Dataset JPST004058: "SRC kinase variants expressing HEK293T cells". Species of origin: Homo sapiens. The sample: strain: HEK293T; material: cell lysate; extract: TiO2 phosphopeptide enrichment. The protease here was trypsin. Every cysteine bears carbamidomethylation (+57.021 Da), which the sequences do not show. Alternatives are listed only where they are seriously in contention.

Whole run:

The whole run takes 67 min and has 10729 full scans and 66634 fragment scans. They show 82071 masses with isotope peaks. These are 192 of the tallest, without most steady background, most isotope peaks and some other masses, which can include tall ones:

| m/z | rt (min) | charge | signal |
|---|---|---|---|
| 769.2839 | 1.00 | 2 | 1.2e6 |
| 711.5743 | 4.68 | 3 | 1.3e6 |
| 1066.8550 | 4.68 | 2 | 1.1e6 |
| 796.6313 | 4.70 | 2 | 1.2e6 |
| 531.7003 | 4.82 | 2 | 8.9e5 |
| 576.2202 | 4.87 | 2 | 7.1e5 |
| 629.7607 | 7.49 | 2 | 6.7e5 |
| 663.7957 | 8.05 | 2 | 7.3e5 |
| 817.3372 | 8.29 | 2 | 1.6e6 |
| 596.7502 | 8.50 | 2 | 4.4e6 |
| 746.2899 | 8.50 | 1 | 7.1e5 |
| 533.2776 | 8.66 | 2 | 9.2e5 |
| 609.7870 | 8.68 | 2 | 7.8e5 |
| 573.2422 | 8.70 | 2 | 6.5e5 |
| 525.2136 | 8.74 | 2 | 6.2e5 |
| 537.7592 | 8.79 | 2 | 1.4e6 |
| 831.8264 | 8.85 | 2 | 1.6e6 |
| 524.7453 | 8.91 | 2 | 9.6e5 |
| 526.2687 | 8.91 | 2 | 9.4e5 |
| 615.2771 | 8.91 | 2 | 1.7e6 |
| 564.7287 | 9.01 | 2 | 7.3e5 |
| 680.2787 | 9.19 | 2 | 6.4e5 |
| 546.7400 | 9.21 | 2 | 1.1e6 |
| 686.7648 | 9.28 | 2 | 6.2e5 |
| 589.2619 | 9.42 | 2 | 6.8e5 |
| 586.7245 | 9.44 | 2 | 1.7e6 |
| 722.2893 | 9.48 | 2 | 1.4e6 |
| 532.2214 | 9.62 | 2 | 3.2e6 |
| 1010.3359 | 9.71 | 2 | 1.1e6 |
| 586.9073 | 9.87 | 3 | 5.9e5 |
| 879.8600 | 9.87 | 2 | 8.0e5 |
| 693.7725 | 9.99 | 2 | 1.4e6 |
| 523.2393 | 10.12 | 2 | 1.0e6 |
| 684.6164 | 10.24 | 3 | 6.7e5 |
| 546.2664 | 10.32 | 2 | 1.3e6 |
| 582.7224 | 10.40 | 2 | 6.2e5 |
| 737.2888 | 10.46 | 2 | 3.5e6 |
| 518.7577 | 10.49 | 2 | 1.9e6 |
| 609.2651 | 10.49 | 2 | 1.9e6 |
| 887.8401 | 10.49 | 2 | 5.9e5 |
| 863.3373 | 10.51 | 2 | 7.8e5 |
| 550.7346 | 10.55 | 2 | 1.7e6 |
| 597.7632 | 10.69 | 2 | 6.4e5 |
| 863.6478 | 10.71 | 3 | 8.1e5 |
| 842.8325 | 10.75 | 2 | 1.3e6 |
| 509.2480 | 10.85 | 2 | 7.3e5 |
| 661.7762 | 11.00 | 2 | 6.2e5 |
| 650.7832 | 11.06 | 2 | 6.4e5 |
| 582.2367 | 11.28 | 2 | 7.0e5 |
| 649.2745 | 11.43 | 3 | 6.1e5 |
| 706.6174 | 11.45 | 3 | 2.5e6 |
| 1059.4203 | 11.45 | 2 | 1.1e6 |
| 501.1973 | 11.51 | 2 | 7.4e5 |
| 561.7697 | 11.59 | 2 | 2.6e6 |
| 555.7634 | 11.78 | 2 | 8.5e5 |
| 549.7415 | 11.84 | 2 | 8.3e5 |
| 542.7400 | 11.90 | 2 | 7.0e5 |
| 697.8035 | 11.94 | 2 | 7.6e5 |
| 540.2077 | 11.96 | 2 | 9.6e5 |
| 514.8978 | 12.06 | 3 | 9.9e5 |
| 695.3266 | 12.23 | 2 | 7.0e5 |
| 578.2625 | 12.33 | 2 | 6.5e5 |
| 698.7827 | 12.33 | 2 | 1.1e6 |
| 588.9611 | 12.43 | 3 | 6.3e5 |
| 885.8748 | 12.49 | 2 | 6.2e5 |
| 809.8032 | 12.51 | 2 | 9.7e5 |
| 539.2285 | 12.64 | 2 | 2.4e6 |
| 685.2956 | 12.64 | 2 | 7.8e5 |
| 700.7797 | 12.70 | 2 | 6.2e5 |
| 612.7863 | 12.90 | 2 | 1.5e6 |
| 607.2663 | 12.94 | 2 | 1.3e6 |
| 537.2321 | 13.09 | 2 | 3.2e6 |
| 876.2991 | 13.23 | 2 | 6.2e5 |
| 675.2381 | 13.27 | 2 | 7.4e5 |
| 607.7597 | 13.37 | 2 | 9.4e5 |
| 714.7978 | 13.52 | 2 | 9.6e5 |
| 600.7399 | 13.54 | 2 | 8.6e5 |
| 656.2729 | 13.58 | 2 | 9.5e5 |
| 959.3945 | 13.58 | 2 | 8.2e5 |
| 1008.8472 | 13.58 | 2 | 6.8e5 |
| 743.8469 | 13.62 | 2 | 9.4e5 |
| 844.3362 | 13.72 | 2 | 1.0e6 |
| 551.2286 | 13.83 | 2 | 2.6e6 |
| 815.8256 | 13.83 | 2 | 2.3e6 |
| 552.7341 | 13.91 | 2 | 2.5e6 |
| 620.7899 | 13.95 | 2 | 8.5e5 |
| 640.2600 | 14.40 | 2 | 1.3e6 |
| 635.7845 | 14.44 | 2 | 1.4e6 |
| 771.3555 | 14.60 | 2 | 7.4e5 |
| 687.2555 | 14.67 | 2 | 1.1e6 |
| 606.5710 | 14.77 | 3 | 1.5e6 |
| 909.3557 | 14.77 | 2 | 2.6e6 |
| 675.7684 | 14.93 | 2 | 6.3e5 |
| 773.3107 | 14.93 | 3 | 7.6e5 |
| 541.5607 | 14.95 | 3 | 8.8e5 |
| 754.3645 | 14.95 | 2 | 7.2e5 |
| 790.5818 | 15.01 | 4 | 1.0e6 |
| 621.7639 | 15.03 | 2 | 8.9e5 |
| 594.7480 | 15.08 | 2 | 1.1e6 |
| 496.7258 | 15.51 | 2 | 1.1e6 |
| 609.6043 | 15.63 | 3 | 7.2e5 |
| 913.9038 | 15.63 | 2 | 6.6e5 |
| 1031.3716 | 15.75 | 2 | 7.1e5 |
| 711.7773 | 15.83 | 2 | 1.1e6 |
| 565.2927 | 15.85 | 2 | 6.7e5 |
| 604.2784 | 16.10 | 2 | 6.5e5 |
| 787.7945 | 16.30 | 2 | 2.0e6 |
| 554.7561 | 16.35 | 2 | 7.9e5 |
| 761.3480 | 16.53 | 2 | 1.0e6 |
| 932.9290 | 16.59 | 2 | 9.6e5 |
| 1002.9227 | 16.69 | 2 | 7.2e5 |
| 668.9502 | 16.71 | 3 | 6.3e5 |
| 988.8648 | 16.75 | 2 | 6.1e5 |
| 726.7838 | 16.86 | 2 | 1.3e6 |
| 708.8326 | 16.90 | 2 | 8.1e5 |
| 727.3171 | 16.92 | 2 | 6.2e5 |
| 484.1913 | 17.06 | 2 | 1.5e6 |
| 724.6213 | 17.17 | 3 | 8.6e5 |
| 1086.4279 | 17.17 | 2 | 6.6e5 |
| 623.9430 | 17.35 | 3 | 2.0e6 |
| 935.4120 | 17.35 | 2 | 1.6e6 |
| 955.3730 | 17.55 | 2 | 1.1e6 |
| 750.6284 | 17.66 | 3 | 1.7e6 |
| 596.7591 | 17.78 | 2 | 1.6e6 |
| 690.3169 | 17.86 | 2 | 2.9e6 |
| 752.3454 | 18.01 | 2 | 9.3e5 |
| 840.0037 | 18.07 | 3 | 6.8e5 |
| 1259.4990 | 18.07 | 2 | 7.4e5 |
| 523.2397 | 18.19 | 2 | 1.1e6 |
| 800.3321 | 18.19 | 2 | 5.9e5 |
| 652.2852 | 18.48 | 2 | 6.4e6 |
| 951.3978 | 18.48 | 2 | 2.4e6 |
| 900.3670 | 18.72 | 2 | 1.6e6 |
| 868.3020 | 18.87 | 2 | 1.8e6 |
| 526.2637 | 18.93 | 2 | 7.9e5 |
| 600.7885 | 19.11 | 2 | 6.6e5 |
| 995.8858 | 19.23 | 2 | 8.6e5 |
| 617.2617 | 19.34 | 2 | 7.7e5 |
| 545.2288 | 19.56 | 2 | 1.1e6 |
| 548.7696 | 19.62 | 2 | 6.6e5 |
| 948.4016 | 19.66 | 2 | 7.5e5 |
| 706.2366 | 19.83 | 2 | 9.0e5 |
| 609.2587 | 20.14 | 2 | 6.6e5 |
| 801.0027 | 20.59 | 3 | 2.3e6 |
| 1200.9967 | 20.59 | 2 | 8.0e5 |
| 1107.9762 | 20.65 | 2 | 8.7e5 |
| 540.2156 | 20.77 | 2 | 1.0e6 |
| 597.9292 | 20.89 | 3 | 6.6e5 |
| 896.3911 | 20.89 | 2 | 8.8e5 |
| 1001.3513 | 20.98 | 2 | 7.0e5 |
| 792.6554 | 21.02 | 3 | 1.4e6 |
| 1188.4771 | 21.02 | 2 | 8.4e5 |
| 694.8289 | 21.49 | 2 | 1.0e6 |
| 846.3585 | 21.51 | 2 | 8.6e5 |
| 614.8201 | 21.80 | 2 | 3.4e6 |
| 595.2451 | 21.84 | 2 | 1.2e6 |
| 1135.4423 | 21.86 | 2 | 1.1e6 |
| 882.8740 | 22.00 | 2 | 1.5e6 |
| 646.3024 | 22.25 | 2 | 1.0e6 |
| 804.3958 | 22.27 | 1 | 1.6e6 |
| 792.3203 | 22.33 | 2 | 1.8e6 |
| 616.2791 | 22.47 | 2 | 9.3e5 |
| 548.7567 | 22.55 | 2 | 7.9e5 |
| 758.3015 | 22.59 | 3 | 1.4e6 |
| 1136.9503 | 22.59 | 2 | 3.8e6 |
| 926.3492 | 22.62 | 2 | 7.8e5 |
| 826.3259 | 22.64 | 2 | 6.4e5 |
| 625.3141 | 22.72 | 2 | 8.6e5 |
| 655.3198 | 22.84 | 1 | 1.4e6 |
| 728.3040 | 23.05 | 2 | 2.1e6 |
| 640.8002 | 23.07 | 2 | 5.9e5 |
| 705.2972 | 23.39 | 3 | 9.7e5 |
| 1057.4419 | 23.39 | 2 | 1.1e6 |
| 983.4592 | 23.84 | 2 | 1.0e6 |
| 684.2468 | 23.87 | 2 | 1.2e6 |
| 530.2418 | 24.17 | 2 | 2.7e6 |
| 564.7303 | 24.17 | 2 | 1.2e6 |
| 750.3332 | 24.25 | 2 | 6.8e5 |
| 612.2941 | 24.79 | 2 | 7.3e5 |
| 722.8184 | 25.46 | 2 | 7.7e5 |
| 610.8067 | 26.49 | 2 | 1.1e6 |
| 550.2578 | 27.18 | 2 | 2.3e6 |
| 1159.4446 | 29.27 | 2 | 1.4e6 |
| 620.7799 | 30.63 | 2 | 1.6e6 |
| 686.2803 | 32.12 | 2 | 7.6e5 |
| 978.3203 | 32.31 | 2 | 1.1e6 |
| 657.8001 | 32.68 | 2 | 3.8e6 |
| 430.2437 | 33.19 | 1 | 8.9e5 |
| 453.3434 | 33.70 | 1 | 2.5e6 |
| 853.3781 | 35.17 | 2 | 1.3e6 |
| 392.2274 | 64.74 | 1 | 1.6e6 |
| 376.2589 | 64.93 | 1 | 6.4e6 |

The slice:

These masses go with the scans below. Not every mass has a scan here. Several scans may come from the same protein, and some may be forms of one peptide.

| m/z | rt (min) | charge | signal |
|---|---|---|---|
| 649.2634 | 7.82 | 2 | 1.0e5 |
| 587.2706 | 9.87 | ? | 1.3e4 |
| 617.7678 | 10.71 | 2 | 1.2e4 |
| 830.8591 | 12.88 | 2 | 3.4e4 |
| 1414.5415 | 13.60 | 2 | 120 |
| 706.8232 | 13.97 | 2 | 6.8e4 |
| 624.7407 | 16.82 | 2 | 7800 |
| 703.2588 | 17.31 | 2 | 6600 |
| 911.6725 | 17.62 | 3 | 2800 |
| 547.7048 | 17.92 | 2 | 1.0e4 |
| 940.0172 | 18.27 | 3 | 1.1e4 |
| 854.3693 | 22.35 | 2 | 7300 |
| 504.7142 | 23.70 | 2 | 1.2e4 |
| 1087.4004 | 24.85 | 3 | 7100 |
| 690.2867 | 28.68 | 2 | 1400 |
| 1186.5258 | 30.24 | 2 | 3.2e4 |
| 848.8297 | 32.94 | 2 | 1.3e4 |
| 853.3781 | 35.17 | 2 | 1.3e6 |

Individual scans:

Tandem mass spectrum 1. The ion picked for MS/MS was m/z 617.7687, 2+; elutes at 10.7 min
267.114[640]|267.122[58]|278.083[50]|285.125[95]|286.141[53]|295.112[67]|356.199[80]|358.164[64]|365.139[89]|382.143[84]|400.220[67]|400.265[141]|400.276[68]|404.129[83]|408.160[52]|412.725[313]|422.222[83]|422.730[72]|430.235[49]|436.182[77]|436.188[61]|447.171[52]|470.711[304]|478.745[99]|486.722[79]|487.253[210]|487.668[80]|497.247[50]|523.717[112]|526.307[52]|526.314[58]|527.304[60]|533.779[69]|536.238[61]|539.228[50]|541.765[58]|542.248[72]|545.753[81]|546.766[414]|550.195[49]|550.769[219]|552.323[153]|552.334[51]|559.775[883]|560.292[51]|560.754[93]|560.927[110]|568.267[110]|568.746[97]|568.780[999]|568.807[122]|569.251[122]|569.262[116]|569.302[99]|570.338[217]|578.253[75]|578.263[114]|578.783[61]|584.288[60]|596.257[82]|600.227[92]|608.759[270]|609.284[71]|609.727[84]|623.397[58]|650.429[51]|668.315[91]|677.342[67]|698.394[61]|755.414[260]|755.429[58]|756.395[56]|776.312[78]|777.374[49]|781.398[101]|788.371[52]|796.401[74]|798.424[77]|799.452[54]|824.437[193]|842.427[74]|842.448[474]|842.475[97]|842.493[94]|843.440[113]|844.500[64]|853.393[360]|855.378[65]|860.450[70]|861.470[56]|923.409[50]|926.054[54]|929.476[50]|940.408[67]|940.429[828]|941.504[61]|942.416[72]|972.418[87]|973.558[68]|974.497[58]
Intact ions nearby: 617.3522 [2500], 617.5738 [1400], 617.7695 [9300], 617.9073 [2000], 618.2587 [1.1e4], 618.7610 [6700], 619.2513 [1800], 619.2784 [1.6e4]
Fragment assignments:
ion	m/z
y3	400.265
y5	668.315
y7	853.393
y8	940.429
y8^2	470.711
y9^2	536.238
b2	295.112
b3	382.143
y5-H3PO4	570.338
y6-H3PO4	698.394
y7-H3PO4	755.414
y8-H3PO4	842.448
y8-NH3	923.409
y9-H3PO4^2	487.253
b5-NH3	550.195
a2	267.114
p-H3PO4^2	568.780
p-H2O^2	608.759
Rank 1: YMSGQTS[Phospho]PRK
Certainty: good

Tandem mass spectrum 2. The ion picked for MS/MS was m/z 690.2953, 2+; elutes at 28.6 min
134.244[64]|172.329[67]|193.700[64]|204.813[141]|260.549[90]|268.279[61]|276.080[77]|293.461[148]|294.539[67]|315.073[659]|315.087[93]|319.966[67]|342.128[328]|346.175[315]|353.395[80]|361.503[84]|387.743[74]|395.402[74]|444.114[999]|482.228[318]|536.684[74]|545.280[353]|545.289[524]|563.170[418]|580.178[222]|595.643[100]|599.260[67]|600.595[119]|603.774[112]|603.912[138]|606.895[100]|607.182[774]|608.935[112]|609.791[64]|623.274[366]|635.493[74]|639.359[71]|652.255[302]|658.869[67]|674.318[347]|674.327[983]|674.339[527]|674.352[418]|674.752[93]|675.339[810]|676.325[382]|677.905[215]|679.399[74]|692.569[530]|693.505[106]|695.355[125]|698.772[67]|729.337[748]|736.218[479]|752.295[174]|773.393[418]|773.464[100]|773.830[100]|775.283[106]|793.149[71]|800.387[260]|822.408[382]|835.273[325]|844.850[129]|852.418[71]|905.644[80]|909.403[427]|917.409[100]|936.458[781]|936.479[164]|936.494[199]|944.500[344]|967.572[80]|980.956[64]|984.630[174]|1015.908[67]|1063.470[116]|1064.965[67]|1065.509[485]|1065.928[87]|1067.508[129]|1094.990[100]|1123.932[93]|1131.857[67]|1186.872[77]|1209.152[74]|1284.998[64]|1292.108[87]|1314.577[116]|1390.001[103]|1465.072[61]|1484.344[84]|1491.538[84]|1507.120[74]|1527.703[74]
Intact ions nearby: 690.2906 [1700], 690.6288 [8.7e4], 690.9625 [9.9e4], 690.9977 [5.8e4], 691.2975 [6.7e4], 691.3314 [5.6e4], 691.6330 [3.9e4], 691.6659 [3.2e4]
Fragment assignments:
ion	m/z
y4	545.289
y5	674.327
y6	773.393
y7	936.458
y8	1065.509
b2	315.073
b3	444.114
b4	607.182
Rank 1: AY[Phospho]EYVECPIR
Certainty: good

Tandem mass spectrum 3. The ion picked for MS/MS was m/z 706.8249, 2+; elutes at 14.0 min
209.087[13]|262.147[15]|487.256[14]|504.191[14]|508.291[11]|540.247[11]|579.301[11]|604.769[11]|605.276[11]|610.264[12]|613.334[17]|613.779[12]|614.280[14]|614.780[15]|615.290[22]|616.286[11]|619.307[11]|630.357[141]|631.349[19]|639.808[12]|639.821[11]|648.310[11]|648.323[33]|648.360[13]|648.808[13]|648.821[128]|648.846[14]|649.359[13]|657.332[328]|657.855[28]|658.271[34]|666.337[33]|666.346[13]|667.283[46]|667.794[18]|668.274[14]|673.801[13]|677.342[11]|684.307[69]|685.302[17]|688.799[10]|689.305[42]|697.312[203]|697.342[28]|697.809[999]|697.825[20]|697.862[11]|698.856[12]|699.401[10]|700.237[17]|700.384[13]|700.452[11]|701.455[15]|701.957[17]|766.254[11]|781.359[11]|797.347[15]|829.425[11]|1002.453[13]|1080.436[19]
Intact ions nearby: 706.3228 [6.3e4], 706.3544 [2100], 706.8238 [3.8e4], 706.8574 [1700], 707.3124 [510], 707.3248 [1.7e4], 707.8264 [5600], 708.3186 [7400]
Fragment assignments:
ion	m/z
y2	262.147
y6	630.357
y7	797.347
y11^2	613.779
b6	615.290
y6-NH3	613.334
y11-H2O^2	604.769
y11-NH3^2	605.276
b7-H3PO4	684.307
b8-H3PO4	781.359
b12-H2O^2	610.264
p-H3PO4^2	657.332
p-H2O^2	697.312
p-NH3^2	697.809
y11^2 13C	614.280
y11^2 13C2	614.780
Rank 1: QGSGRES[Phospho]PSLASR picked at isotope +1
Certainty: speculative
Could also be: YIPKQS[Phospho]FLT[Phospho]R [speculative]
The evidence is split between these peptides.

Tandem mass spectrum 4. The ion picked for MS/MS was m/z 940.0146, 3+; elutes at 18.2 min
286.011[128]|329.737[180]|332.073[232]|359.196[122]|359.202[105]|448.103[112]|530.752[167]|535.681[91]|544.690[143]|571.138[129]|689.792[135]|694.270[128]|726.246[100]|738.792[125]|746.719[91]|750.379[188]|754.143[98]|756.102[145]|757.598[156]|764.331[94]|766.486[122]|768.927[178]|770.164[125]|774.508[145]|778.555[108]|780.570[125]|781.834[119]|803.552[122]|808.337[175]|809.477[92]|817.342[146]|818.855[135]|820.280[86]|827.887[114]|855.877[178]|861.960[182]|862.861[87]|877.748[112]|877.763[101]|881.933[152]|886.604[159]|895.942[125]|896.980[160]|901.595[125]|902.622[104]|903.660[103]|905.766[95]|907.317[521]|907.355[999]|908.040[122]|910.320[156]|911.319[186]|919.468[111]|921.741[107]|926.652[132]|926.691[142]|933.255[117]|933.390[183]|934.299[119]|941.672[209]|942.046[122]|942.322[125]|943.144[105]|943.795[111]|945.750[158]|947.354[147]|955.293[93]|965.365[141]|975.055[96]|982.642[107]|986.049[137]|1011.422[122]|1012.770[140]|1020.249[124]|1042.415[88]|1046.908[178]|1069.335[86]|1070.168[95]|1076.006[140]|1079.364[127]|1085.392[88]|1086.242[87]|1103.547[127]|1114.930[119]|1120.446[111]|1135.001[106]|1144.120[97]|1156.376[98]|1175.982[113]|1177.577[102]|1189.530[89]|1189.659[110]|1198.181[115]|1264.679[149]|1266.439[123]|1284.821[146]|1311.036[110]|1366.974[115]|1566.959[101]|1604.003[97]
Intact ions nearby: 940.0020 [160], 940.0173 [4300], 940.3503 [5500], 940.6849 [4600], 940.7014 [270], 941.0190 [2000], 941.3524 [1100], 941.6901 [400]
Fragment assignments:
ion	m/z
y3	359.202
y9^2	530.752
y10	1189.530
y13^2	781.834
y14^2	817.342
y17^2	1046.908
b6	726.246
y14-H2O^2	808.337
p-H3PO4^3	907.355
Rank 1: GRS[Phospho]TDEY[Phospho]SEADEEEEEEEGKPSR
Certainty: tentative
Could also be: GRST[Phospho]DEY[Phospho]SEADEEEEEEEGKPSR [speculative]; GRS[Phospho]TDEYS[Phospho]EADEEEEEEEGKPSR [speculative]; GRST[Phospho]DEYS[Phospho]EADEEEEEEEGKPSR [speculative]
Same sequence; the site is what is uncertain.

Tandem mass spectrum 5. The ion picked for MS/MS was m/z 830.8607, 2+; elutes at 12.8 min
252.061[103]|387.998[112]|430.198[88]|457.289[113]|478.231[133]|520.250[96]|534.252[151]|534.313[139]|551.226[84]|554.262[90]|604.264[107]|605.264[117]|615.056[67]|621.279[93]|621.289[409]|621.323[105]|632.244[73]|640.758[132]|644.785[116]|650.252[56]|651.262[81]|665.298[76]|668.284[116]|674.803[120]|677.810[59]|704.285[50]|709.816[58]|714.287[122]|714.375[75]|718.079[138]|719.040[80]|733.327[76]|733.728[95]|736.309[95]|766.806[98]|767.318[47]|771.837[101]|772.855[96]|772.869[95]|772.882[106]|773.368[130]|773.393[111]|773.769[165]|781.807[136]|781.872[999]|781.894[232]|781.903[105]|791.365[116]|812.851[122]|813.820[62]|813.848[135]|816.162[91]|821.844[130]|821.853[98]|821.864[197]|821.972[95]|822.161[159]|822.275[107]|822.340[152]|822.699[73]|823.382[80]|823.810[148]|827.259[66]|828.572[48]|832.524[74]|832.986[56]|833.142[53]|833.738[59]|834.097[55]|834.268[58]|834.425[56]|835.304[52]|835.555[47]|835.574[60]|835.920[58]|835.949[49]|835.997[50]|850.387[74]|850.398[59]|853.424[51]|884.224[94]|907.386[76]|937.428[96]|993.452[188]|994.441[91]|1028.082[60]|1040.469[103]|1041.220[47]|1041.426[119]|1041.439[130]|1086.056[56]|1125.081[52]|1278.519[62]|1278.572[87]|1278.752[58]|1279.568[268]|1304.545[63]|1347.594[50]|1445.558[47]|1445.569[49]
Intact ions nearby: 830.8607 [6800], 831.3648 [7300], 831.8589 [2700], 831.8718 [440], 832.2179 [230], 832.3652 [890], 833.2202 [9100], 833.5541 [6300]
Fragment assignments:
ion	m/z
y5	534.252
y6	621.279
y7	736.309
y10	993.452
y13	1278.572
y14	1445.569
y15^2	766.806
b14^2	714.287
y6-NH3	604.264
y14-H3PO4	1347.594
b6-H2O	650.252
b9-H2O	907.386
b13-H2O^2	640.758
b14-H3PO4^2	665.298
p-H3PO4^2	781.872
p-H2O^2	821.853
p-NH3^2	822.340
Rank 1: KSS[Phospho]PSTGSLDSGNESK
Certainty: good
Could also be: KS[Phospho]SPSTGSLDSGNESK [speculative]
Same sequence; the site is what is uncertain.

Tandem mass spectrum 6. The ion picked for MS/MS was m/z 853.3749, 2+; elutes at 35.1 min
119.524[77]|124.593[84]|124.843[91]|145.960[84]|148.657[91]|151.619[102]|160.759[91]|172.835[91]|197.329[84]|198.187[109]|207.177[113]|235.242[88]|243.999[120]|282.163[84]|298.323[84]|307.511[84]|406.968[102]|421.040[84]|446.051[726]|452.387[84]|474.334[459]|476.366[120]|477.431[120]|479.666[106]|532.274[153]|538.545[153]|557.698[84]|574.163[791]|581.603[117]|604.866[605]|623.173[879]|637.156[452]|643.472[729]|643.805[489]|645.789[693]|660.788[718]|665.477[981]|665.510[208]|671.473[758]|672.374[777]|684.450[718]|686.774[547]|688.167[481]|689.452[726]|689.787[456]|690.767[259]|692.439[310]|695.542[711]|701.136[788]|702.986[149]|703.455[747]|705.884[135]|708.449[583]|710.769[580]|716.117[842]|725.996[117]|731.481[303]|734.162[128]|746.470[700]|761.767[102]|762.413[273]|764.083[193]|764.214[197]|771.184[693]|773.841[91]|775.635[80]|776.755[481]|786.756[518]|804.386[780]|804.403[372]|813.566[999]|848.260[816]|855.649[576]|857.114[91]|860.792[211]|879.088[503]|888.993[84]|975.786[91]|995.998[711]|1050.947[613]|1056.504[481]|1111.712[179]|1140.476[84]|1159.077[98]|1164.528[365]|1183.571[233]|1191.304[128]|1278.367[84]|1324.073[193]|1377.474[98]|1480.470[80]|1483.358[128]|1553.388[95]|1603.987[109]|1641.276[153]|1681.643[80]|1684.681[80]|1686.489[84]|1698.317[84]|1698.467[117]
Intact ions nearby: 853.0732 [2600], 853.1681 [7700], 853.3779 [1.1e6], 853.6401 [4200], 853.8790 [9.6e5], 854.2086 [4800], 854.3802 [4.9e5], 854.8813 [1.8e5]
Fragment assignments: -
Rank 1: unidentified

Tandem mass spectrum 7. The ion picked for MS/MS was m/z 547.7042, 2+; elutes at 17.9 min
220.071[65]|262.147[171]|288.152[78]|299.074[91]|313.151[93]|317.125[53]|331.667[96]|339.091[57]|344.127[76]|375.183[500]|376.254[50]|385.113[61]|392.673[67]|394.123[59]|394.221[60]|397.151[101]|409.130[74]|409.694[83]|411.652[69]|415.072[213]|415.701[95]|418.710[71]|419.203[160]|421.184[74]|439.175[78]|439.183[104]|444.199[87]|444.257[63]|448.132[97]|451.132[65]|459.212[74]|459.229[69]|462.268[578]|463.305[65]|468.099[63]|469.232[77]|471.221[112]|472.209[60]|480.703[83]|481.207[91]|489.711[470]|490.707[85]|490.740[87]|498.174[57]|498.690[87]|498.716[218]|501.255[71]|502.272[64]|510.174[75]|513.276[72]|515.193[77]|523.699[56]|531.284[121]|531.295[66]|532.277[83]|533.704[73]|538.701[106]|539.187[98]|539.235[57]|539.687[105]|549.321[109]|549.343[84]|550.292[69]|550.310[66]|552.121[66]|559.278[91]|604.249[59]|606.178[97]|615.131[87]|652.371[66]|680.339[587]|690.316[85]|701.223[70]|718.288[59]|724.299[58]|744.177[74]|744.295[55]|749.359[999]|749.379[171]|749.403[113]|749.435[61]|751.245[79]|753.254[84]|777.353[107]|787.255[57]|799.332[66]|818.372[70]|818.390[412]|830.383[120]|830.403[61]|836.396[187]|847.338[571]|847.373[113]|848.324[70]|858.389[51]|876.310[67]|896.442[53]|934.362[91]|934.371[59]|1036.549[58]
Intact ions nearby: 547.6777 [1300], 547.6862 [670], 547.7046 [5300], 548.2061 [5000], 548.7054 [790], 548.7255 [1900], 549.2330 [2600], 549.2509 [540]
Fragment assignments:
ion	m/z
y2	262.147
y4	462.268
y6	680.339
y7	847.338
y8	934.371
b3	415.072
y4-H2O	444.257
y5-H2O	531.284
y5-NH3	532.277
y6-H2O^2	331.667
y7-H3PO4	749.359
y7-H3PO4^2	375.183
y8-H3PO4	836.396
b4-H3PO4	448.132
b5-H2O	615.131
p-H3PO4^2	498.716
p-H2O^2	538.701
p-NH3^2	539.187
p-NH3^2 13C	539.687
Rank 1: CSS[Phospho]MSSLSR
Certainty: fair
Could also be: CSSMS[Phospho]SLSR [speculative]
Same sequence; the site is what is uncertain.

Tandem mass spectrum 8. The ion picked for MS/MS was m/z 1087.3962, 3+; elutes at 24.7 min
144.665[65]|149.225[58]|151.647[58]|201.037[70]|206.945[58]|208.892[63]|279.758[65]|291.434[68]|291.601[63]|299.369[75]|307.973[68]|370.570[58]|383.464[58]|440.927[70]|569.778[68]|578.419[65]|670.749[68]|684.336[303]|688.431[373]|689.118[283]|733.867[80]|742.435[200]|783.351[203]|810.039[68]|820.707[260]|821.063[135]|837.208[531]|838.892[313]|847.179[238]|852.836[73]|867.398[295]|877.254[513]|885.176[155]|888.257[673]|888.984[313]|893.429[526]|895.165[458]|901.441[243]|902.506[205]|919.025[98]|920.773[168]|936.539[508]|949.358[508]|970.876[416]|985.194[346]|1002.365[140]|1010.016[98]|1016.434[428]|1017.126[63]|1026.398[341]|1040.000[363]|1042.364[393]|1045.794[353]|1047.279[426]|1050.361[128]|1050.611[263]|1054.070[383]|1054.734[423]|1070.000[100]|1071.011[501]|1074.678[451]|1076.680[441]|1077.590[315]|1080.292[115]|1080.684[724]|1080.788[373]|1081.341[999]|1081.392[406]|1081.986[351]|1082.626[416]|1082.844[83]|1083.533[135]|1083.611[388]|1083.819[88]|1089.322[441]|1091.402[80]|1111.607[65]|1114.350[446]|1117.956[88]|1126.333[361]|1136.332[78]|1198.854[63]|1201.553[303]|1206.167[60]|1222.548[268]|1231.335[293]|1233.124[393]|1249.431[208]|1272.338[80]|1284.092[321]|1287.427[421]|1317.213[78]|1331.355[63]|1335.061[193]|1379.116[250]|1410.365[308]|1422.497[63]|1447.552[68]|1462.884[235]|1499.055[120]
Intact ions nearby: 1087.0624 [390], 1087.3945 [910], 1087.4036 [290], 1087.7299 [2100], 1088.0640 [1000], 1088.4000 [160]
Fragment assignments: -
Rank 1: no peptide assigned

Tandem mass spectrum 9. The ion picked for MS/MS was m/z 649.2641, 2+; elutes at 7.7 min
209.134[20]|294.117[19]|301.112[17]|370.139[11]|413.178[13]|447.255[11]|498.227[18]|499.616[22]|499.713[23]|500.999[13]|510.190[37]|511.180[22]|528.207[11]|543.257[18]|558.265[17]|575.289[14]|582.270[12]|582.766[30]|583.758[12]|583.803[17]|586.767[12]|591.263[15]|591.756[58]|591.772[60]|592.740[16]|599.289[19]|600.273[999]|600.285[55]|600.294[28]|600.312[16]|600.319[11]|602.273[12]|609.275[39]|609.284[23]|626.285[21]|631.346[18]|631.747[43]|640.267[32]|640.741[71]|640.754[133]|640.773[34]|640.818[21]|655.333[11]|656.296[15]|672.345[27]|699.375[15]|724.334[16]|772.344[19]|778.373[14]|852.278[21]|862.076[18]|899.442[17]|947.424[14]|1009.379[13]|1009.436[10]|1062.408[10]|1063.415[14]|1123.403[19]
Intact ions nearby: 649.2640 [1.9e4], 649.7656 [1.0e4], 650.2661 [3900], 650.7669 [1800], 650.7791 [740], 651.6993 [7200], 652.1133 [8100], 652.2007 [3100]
Fragment assignments:
ion	m/z
y4	575.289
y5	672.345
b3	301.112
b8	852.278
b10	1123.403
y4-NH3	558.265
y8-H3PO4	899.442
y10-H3PO4^2	543.257
b4-H2O	370.139
b6-H3PO4	528.207
p-H3PO4^2	600.273
p-NH3^2	640.754
internal-PERD	498.227
Rank 1: NGESAS[Phospho]PERDR
Certainty: fair
Could also be: NGES[Phospho]ASPERDR [speculative]
Same sequence; the site is what is uncertain.

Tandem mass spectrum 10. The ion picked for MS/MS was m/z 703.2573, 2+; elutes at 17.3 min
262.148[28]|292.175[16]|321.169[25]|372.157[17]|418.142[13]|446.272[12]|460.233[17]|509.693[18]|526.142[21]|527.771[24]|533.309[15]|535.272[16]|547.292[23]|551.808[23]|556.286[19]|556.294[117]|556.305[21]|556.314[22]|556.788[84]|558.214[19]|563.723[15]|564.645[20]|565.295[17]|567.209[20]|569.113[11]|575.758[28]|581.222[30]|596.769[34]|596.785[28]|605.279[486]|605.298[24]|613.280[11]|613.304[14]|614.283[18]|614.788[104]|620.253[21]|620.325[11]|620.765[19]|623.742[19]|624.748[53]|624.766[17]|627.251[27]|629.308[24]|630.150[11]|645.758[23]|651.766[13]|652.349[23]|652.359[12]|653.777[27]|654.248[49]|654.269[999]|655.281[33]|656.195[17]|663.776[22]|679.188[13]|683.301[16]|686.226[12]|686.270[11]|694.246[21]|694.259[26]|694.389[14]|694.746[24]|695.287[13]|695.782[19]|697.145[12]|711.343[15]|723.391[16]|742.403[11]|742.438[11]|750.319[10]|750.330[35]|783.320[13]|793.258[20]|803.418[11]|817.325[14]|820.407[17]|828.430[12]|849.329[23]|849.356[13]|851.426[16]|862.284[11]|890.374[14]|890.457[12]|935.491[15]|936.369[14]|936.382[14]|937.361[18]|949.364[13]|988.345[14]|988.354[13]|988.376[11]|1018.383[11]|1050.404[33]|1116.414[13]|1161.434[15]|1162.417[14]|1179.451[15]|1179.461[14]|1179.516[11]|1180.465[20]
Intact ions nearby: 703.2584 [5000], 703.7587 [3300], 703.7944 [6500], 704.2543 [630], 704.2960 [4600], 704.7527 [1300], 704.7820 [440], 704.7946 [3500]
Fragment assignments:
ion	m/z
y2	262.148
y4	446.272
y5	613.280
y6	750.330
y8	988.354
b3	418.142
b5	656.195
b6	793.258
y6-H3PO4	652.349
y7-H3PO4	723.391
y8-H3PO4	890.374
b5-H3PO4	558.214
b10-H3PO4^2	567.209
p-H3PO4^2	654.269
p-H2O^2	694.246
p-NH3^2	694.746
Rank 1: S[Phospho]LHS[Phospho]AHS[Phospho]LASR
Certainty: tentative

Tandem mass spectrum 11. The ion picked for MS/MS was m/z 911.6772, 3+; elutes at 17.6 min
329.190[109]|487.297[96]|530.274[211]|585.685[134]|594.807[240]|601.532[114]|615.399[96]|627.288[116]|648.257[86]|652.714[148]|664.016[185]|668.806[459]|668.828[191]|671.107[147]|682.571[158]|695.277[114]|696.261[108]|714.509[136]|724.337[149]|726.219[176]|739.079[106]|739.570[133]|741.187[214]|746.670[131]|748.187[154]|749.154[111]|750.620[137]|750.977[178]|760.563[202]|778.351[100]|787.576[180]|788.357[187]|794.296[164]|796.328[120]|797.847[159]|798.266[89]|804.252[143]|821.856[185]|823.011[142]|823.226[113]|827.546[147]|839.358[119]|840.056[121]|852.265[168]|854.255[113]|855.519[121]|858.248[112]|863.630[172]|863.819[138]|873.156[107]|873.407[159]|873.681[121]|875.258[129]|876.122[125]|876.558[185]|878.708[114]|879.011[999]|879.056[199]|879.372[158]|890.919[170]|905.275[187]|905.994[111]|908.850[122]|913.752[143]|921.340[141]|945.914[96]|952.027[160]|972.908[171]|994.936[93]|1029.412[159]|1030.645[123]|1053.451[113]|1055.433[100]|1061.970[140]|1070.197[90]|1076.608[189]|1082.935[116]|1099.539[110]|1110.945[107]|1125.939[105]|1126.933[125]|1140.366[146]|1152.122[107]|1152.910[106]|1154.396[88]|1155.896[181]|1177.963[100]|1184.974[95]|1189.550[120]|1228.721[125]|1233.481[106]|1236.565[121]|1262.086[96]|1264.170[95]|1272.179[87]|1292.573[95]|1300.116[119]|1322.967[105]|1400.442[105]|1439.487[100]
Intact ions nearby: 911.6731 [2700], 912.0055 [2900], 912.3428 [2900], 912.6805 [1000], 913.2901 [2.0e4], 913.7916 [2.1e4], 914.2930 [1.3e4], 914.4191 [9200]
Fragment assignments:
ion	m/z
y4	487.297
y5	615.399
y9^2	530.274
y10^2	594.807
y13^2	788.357
y16^2	945.914
y17^2	1029.412
y18^2	1110.945
y18-H3PO4^2	1061.970
p-H3PO4^3	879.011
p-NH3^3	905.994
Rank 1: S[Phospho]TDEYS[Phospho]EADEEEEEEEGKPSRK
Certainty: tentative
Could also be: S[Phospho]TDEY[Phospho]SEADEEEEEEEGKPSRK [speculative]; ST[Phospho]DEYS[Phospho]EADEEEEEEEGKPSRK [speculative]
Same sequence; the site is what is uncertain.

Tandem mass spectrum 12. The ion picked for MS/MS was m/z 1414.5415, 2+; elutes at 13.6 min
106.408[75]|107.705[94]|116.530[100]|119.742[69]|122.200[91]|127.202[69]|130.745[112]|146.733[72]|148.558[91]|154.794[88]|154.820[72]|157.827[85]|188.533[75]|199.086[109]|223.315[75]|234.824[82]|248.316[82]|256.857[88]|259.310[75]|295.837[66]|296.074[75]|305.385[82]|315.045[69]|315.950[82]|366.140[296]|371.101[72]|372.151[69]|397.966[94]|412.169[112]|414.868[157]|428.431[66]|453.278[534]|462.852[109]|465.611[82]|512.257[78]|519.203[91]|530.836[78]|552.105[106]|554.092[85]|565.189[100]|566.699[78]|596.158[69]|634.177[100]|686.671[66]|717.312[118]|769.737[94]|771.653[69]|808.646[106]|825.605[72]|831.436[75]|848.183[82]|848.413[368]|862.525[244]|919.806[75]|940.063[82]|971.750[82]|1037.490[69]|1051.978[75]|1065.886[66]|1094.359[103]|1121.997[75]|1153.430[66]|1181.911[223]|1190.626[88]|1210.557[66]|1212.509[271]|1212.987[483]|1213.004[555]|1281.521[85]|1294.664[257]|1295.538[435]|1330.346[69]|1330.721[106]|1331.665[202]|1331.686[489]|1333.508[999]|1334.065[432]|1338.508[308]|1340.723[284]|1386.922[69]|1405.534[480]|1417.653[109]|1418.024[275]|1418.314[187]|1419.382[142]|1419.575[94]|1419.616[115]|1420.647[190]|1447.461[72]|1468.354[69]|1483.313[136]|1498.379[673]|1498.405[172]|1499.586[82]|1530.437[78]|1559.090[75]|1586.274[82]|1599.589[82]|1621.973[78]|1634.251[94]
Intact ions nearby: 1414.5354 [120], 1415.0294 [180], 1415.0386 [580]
Fragment assignments: -
Rank 1: unknown

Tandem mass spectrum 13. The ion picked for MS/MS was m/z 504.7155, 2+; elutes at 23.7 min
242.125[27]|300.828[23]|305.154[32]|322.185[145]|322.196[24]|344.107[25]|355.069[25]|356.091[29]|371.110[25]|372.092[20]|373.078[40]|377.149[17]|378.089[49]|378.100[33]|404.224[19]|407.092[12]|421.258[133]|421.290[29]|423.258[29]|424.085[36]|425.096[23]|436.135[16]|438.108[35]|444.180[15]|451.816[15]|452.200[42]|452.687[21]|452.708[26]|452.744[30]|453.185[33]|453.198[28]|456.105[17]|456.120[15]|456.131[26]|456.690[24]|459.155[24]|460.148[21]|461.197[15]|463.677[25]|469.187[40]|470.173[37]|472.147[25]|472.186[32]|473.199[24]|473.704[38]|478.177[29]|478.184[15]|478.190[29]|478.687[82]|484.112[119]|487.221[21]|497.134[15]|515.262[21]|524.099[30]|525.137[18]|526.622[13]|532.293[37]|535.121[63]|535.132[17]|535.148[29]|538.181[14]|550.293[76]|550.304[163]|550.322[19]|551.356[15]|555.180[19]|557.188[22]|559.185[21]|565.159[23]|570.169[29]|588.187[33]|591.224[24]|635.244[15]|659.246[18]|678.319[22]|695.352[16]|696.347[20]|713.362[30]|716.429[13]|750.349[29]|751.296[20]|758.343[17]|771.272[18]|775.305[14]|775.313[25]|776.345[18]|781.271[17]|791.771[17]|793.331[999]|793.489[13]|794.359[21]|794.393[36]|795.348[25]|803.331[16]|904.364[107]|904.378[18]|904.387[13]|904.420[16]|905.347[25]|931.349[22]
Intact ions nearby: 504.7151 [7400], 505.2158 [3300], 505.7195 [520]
Fragment assignments:
ion	m/z
y2	322.185
y3	421.258
y4	550.293
y5	793.331
y6^2	461.197
y3-NH3	404.224
y4-H2O	532.293
y5-H2O	775.313
y6-NH3	904.364
y6-H2O^2	452.200
y6-NH3^2	452.687
b4-H2O	570.169
internal-Y[Phospho]E-H2O	355.069
internal-Y[Phospho]E	373.078
internal-Y[Phospho]EV	472.147
Rank 1: SQY[Phospho]EVFR
Certainty: firm

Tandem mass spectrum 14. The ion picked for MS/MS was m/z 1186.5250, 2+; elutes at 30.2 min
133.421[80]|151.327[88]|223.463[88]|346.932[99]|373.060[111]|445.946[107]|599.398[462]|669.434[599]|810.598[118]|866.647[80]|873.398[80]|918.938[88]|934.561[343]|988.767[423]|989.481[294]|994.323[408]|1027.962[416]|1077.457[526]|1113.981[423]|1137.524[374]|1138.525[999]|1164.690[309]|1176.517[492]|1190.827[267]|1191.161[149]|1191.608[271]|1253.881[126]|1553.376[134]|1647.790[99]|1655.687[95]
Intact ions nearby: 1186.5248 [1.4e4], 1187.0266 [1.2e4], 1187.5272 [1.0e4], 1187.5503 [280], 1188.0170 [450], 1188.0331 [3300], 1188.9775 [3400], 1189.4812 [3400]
Fragment assignments:
ion	m/z
y6	669.434
y9	934.561
y14	1655.687
y19-NH3^2	1113.981
p-H3PO4^2	1137.524
Rank 1: KRESESES[Phospho]DET[Phospho]PPAAPQLIK
Certainty: speculative
Could also be: KRESES[Phospho]ESDET[Phospho]PPAAPQLIK [speculative]; KRESES[Phospho]ES[Phospho]DETPPAAPQLIK [speculative]; KRES[Phospho]ESES[Phospho]DETPPAAPQLIK [speculative]
Same sequence; the site is what is uncertain.

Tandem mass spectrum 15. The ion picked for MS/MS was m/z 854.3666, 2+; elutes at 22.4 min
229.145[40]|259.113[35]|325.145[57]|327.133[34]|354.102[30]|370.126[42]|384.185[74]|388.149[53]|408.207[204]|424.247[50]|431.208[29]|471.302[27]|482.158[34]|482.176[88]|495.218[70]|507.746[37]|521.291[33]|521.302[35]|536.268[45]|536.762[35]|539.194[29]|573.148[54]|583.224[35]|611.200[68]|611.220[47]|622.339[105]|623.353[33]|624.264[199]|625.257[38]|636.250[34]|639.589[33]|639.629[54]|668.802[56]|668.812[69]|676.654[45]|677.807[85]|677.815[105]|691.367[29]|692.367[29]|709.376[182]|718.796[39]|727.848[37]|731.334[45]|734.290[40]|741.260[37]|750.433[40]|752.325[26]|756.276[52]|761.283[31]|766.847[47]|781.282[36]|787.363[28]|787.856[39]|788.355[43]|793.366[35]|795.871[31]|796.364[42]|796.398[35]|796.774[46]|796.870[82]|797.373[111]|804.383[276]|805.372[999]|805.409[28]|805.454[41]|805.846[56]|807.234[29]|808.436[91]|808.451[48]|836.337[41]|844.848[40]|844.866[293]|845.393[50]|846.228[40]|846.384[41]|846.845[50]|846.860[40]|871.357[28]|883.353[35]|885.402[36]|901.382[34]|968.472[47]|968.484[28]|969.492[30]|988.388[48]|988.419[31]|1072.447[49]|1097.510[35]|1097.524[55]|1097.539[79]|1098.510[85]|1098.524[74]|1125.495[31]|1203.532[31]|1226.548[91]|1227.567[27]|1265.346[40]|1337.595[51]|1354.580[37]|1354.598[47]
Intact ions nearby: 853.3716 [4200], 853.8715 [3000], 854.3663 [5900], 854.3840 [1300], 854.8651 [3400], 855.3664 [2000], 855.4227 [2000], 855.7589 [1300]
Fragment assignments:
ion	m/z
y4	408.207
y5	521.291
y6	622.339
y7	709.376
y8	808.436
y9	968.472
y10	1097.510
y11	1226.548
y12	1354.598
y12^2	677.815
b3	354.102
b4	482.158
b5	611.200
y7-H2O	691.367
y12-NH3	1337.595
y12-H2O^2	668.802
b4-H3PO4	384.185
b8-H3PO4	901.382
b9-H3PO4	988.419
p-H3PO4^2	805.372
Rank 1: S[Phospho]SVQEECVSTISSSK
Certainty: fair
Could also be: SS[Phospho]VQEECVSTISSSK [speculative]
Same sequence; the site is what is uncertain.

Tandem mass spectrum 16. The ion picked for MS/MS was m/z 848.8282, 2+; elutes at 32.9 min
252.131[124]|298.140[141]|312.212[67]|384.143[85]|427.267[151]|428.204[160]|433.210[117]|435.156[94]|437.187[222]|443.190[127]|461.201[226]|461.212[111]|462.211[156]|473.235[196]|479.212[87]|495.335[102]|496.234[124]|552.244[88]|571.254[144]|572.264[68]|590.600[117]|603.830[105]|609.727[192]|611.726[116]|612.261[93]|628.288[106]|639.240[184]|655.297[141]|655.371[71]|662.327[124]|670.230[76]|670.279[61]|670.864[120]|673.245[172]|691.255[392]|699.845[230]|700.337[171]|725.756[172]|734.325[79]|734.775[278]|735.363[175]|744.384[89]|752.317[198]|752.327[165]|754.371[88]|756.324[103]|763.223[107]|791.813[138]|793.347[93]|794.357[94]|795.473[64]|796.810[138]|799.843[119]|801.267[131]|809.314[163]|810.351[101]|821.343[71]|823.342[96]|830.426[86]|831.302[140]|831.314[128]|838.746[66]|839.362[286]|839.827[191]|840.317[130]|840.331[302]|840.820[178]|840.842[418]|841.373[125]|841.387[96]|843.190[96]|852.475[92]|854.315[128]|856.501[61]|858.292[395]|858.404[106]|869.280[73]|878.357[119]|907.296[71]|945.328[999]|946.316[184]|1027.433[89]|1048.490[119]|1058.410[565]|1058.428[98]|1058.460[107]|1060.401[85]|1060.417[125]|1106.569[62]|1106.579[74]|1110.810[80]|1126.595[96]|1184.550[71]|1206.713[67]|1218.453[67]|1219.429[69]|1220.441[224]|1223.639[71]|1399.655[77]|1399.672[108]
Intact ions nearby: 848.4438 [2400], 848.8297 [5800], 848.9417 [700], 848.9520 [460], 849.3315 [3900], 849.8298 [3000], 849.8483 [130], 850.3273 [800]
Fragment assignments:
ion	m/z
y4	670.230
y5	801.267
y6	858.292
y7	945.328
y8	1058.410
y9	1218.453
y9^2	609.727
y10^2	691.255
y11^2	734.775
b4	479.212
b5	639.240
b6	752.327
b7	839.362
b9	1027.433
y11-H2O^2	725.756
b3-H2O	298.140
b4-H2O	461.201
b6-H2O	734.325
b7-H2O	821.343
b8-H2O	878.357
p-H3PO4^2	799.843
p-H2O^2	839.827
p-NH3^2	840.317
internal-YCL	437.187
p-H2O^2 13C	840.331
p-NH3^2 13C	840.820
Rank 1: DLSYCLSGMY[Phospho]DHR
Certainty: firm

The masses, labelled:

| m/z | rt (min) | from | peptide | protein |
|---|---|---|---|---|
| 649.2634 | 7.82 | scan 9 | NGESAS[Phospho]PERDR (site uncertain) | MDC1 |
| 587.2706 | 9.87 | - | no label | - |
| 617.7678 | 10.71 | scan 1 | YMSGQTS[Phospho]PRK | RABGEF1 |
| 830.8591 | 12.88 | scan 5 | KSS[Phospho]PSTGSLDSGNESK (site uncertain) | ACAP2 |
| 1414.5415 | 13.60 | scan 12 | no label | - |
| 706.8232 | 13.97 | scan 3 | QGSGRES[Phospho]PSLASR picked at isotope +1 (only a guess) | ATXN2L, if the peptide is right |
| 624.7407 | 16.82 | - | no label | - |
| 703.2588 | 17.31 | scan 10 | S[Phospho]LHS[Phospho]AHS[Phospho]LASR (only a guess) | SEC16A, if the peptide is right |
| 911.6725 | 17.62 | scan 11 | S[Phospho]TDEYS[Phospho]EADEEEEEEEGKPSRK (only a guess) | RSF1, if the peptide is right |
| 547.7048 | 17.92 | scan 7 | CSS[Phospho]MSSLSR (site uncertain) | SEC16A |
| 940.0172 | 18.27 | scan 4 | GRS[Phospho]TDEY[Phospho]SEADEEEEEEEGKPSR (site uncertain) | RSF1 |
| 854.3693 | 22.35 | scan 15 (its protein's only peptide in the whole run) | S[Phospho]SVQEECVSTISSSK (site uncertain) | TRMT10C (rests on one peptide) |
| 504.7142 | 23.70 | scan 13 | SQY[Phospho]EVFR | AP1AR |
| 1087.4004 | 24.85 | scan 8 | no label | - |
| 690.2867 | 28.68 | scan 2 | AY[Phospho]EYVECPIR | HCCS |
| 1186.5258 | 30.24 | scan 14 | KRESESES[Phospho]DET[Phospho]PPAAPQLIK (only a guess) | DKC1, if the peptide is right |
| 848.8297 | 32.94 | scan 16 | DLSYCLSGMY[Phospho]DHR | HNRNPF |
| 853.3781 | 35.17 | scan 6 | no label | - |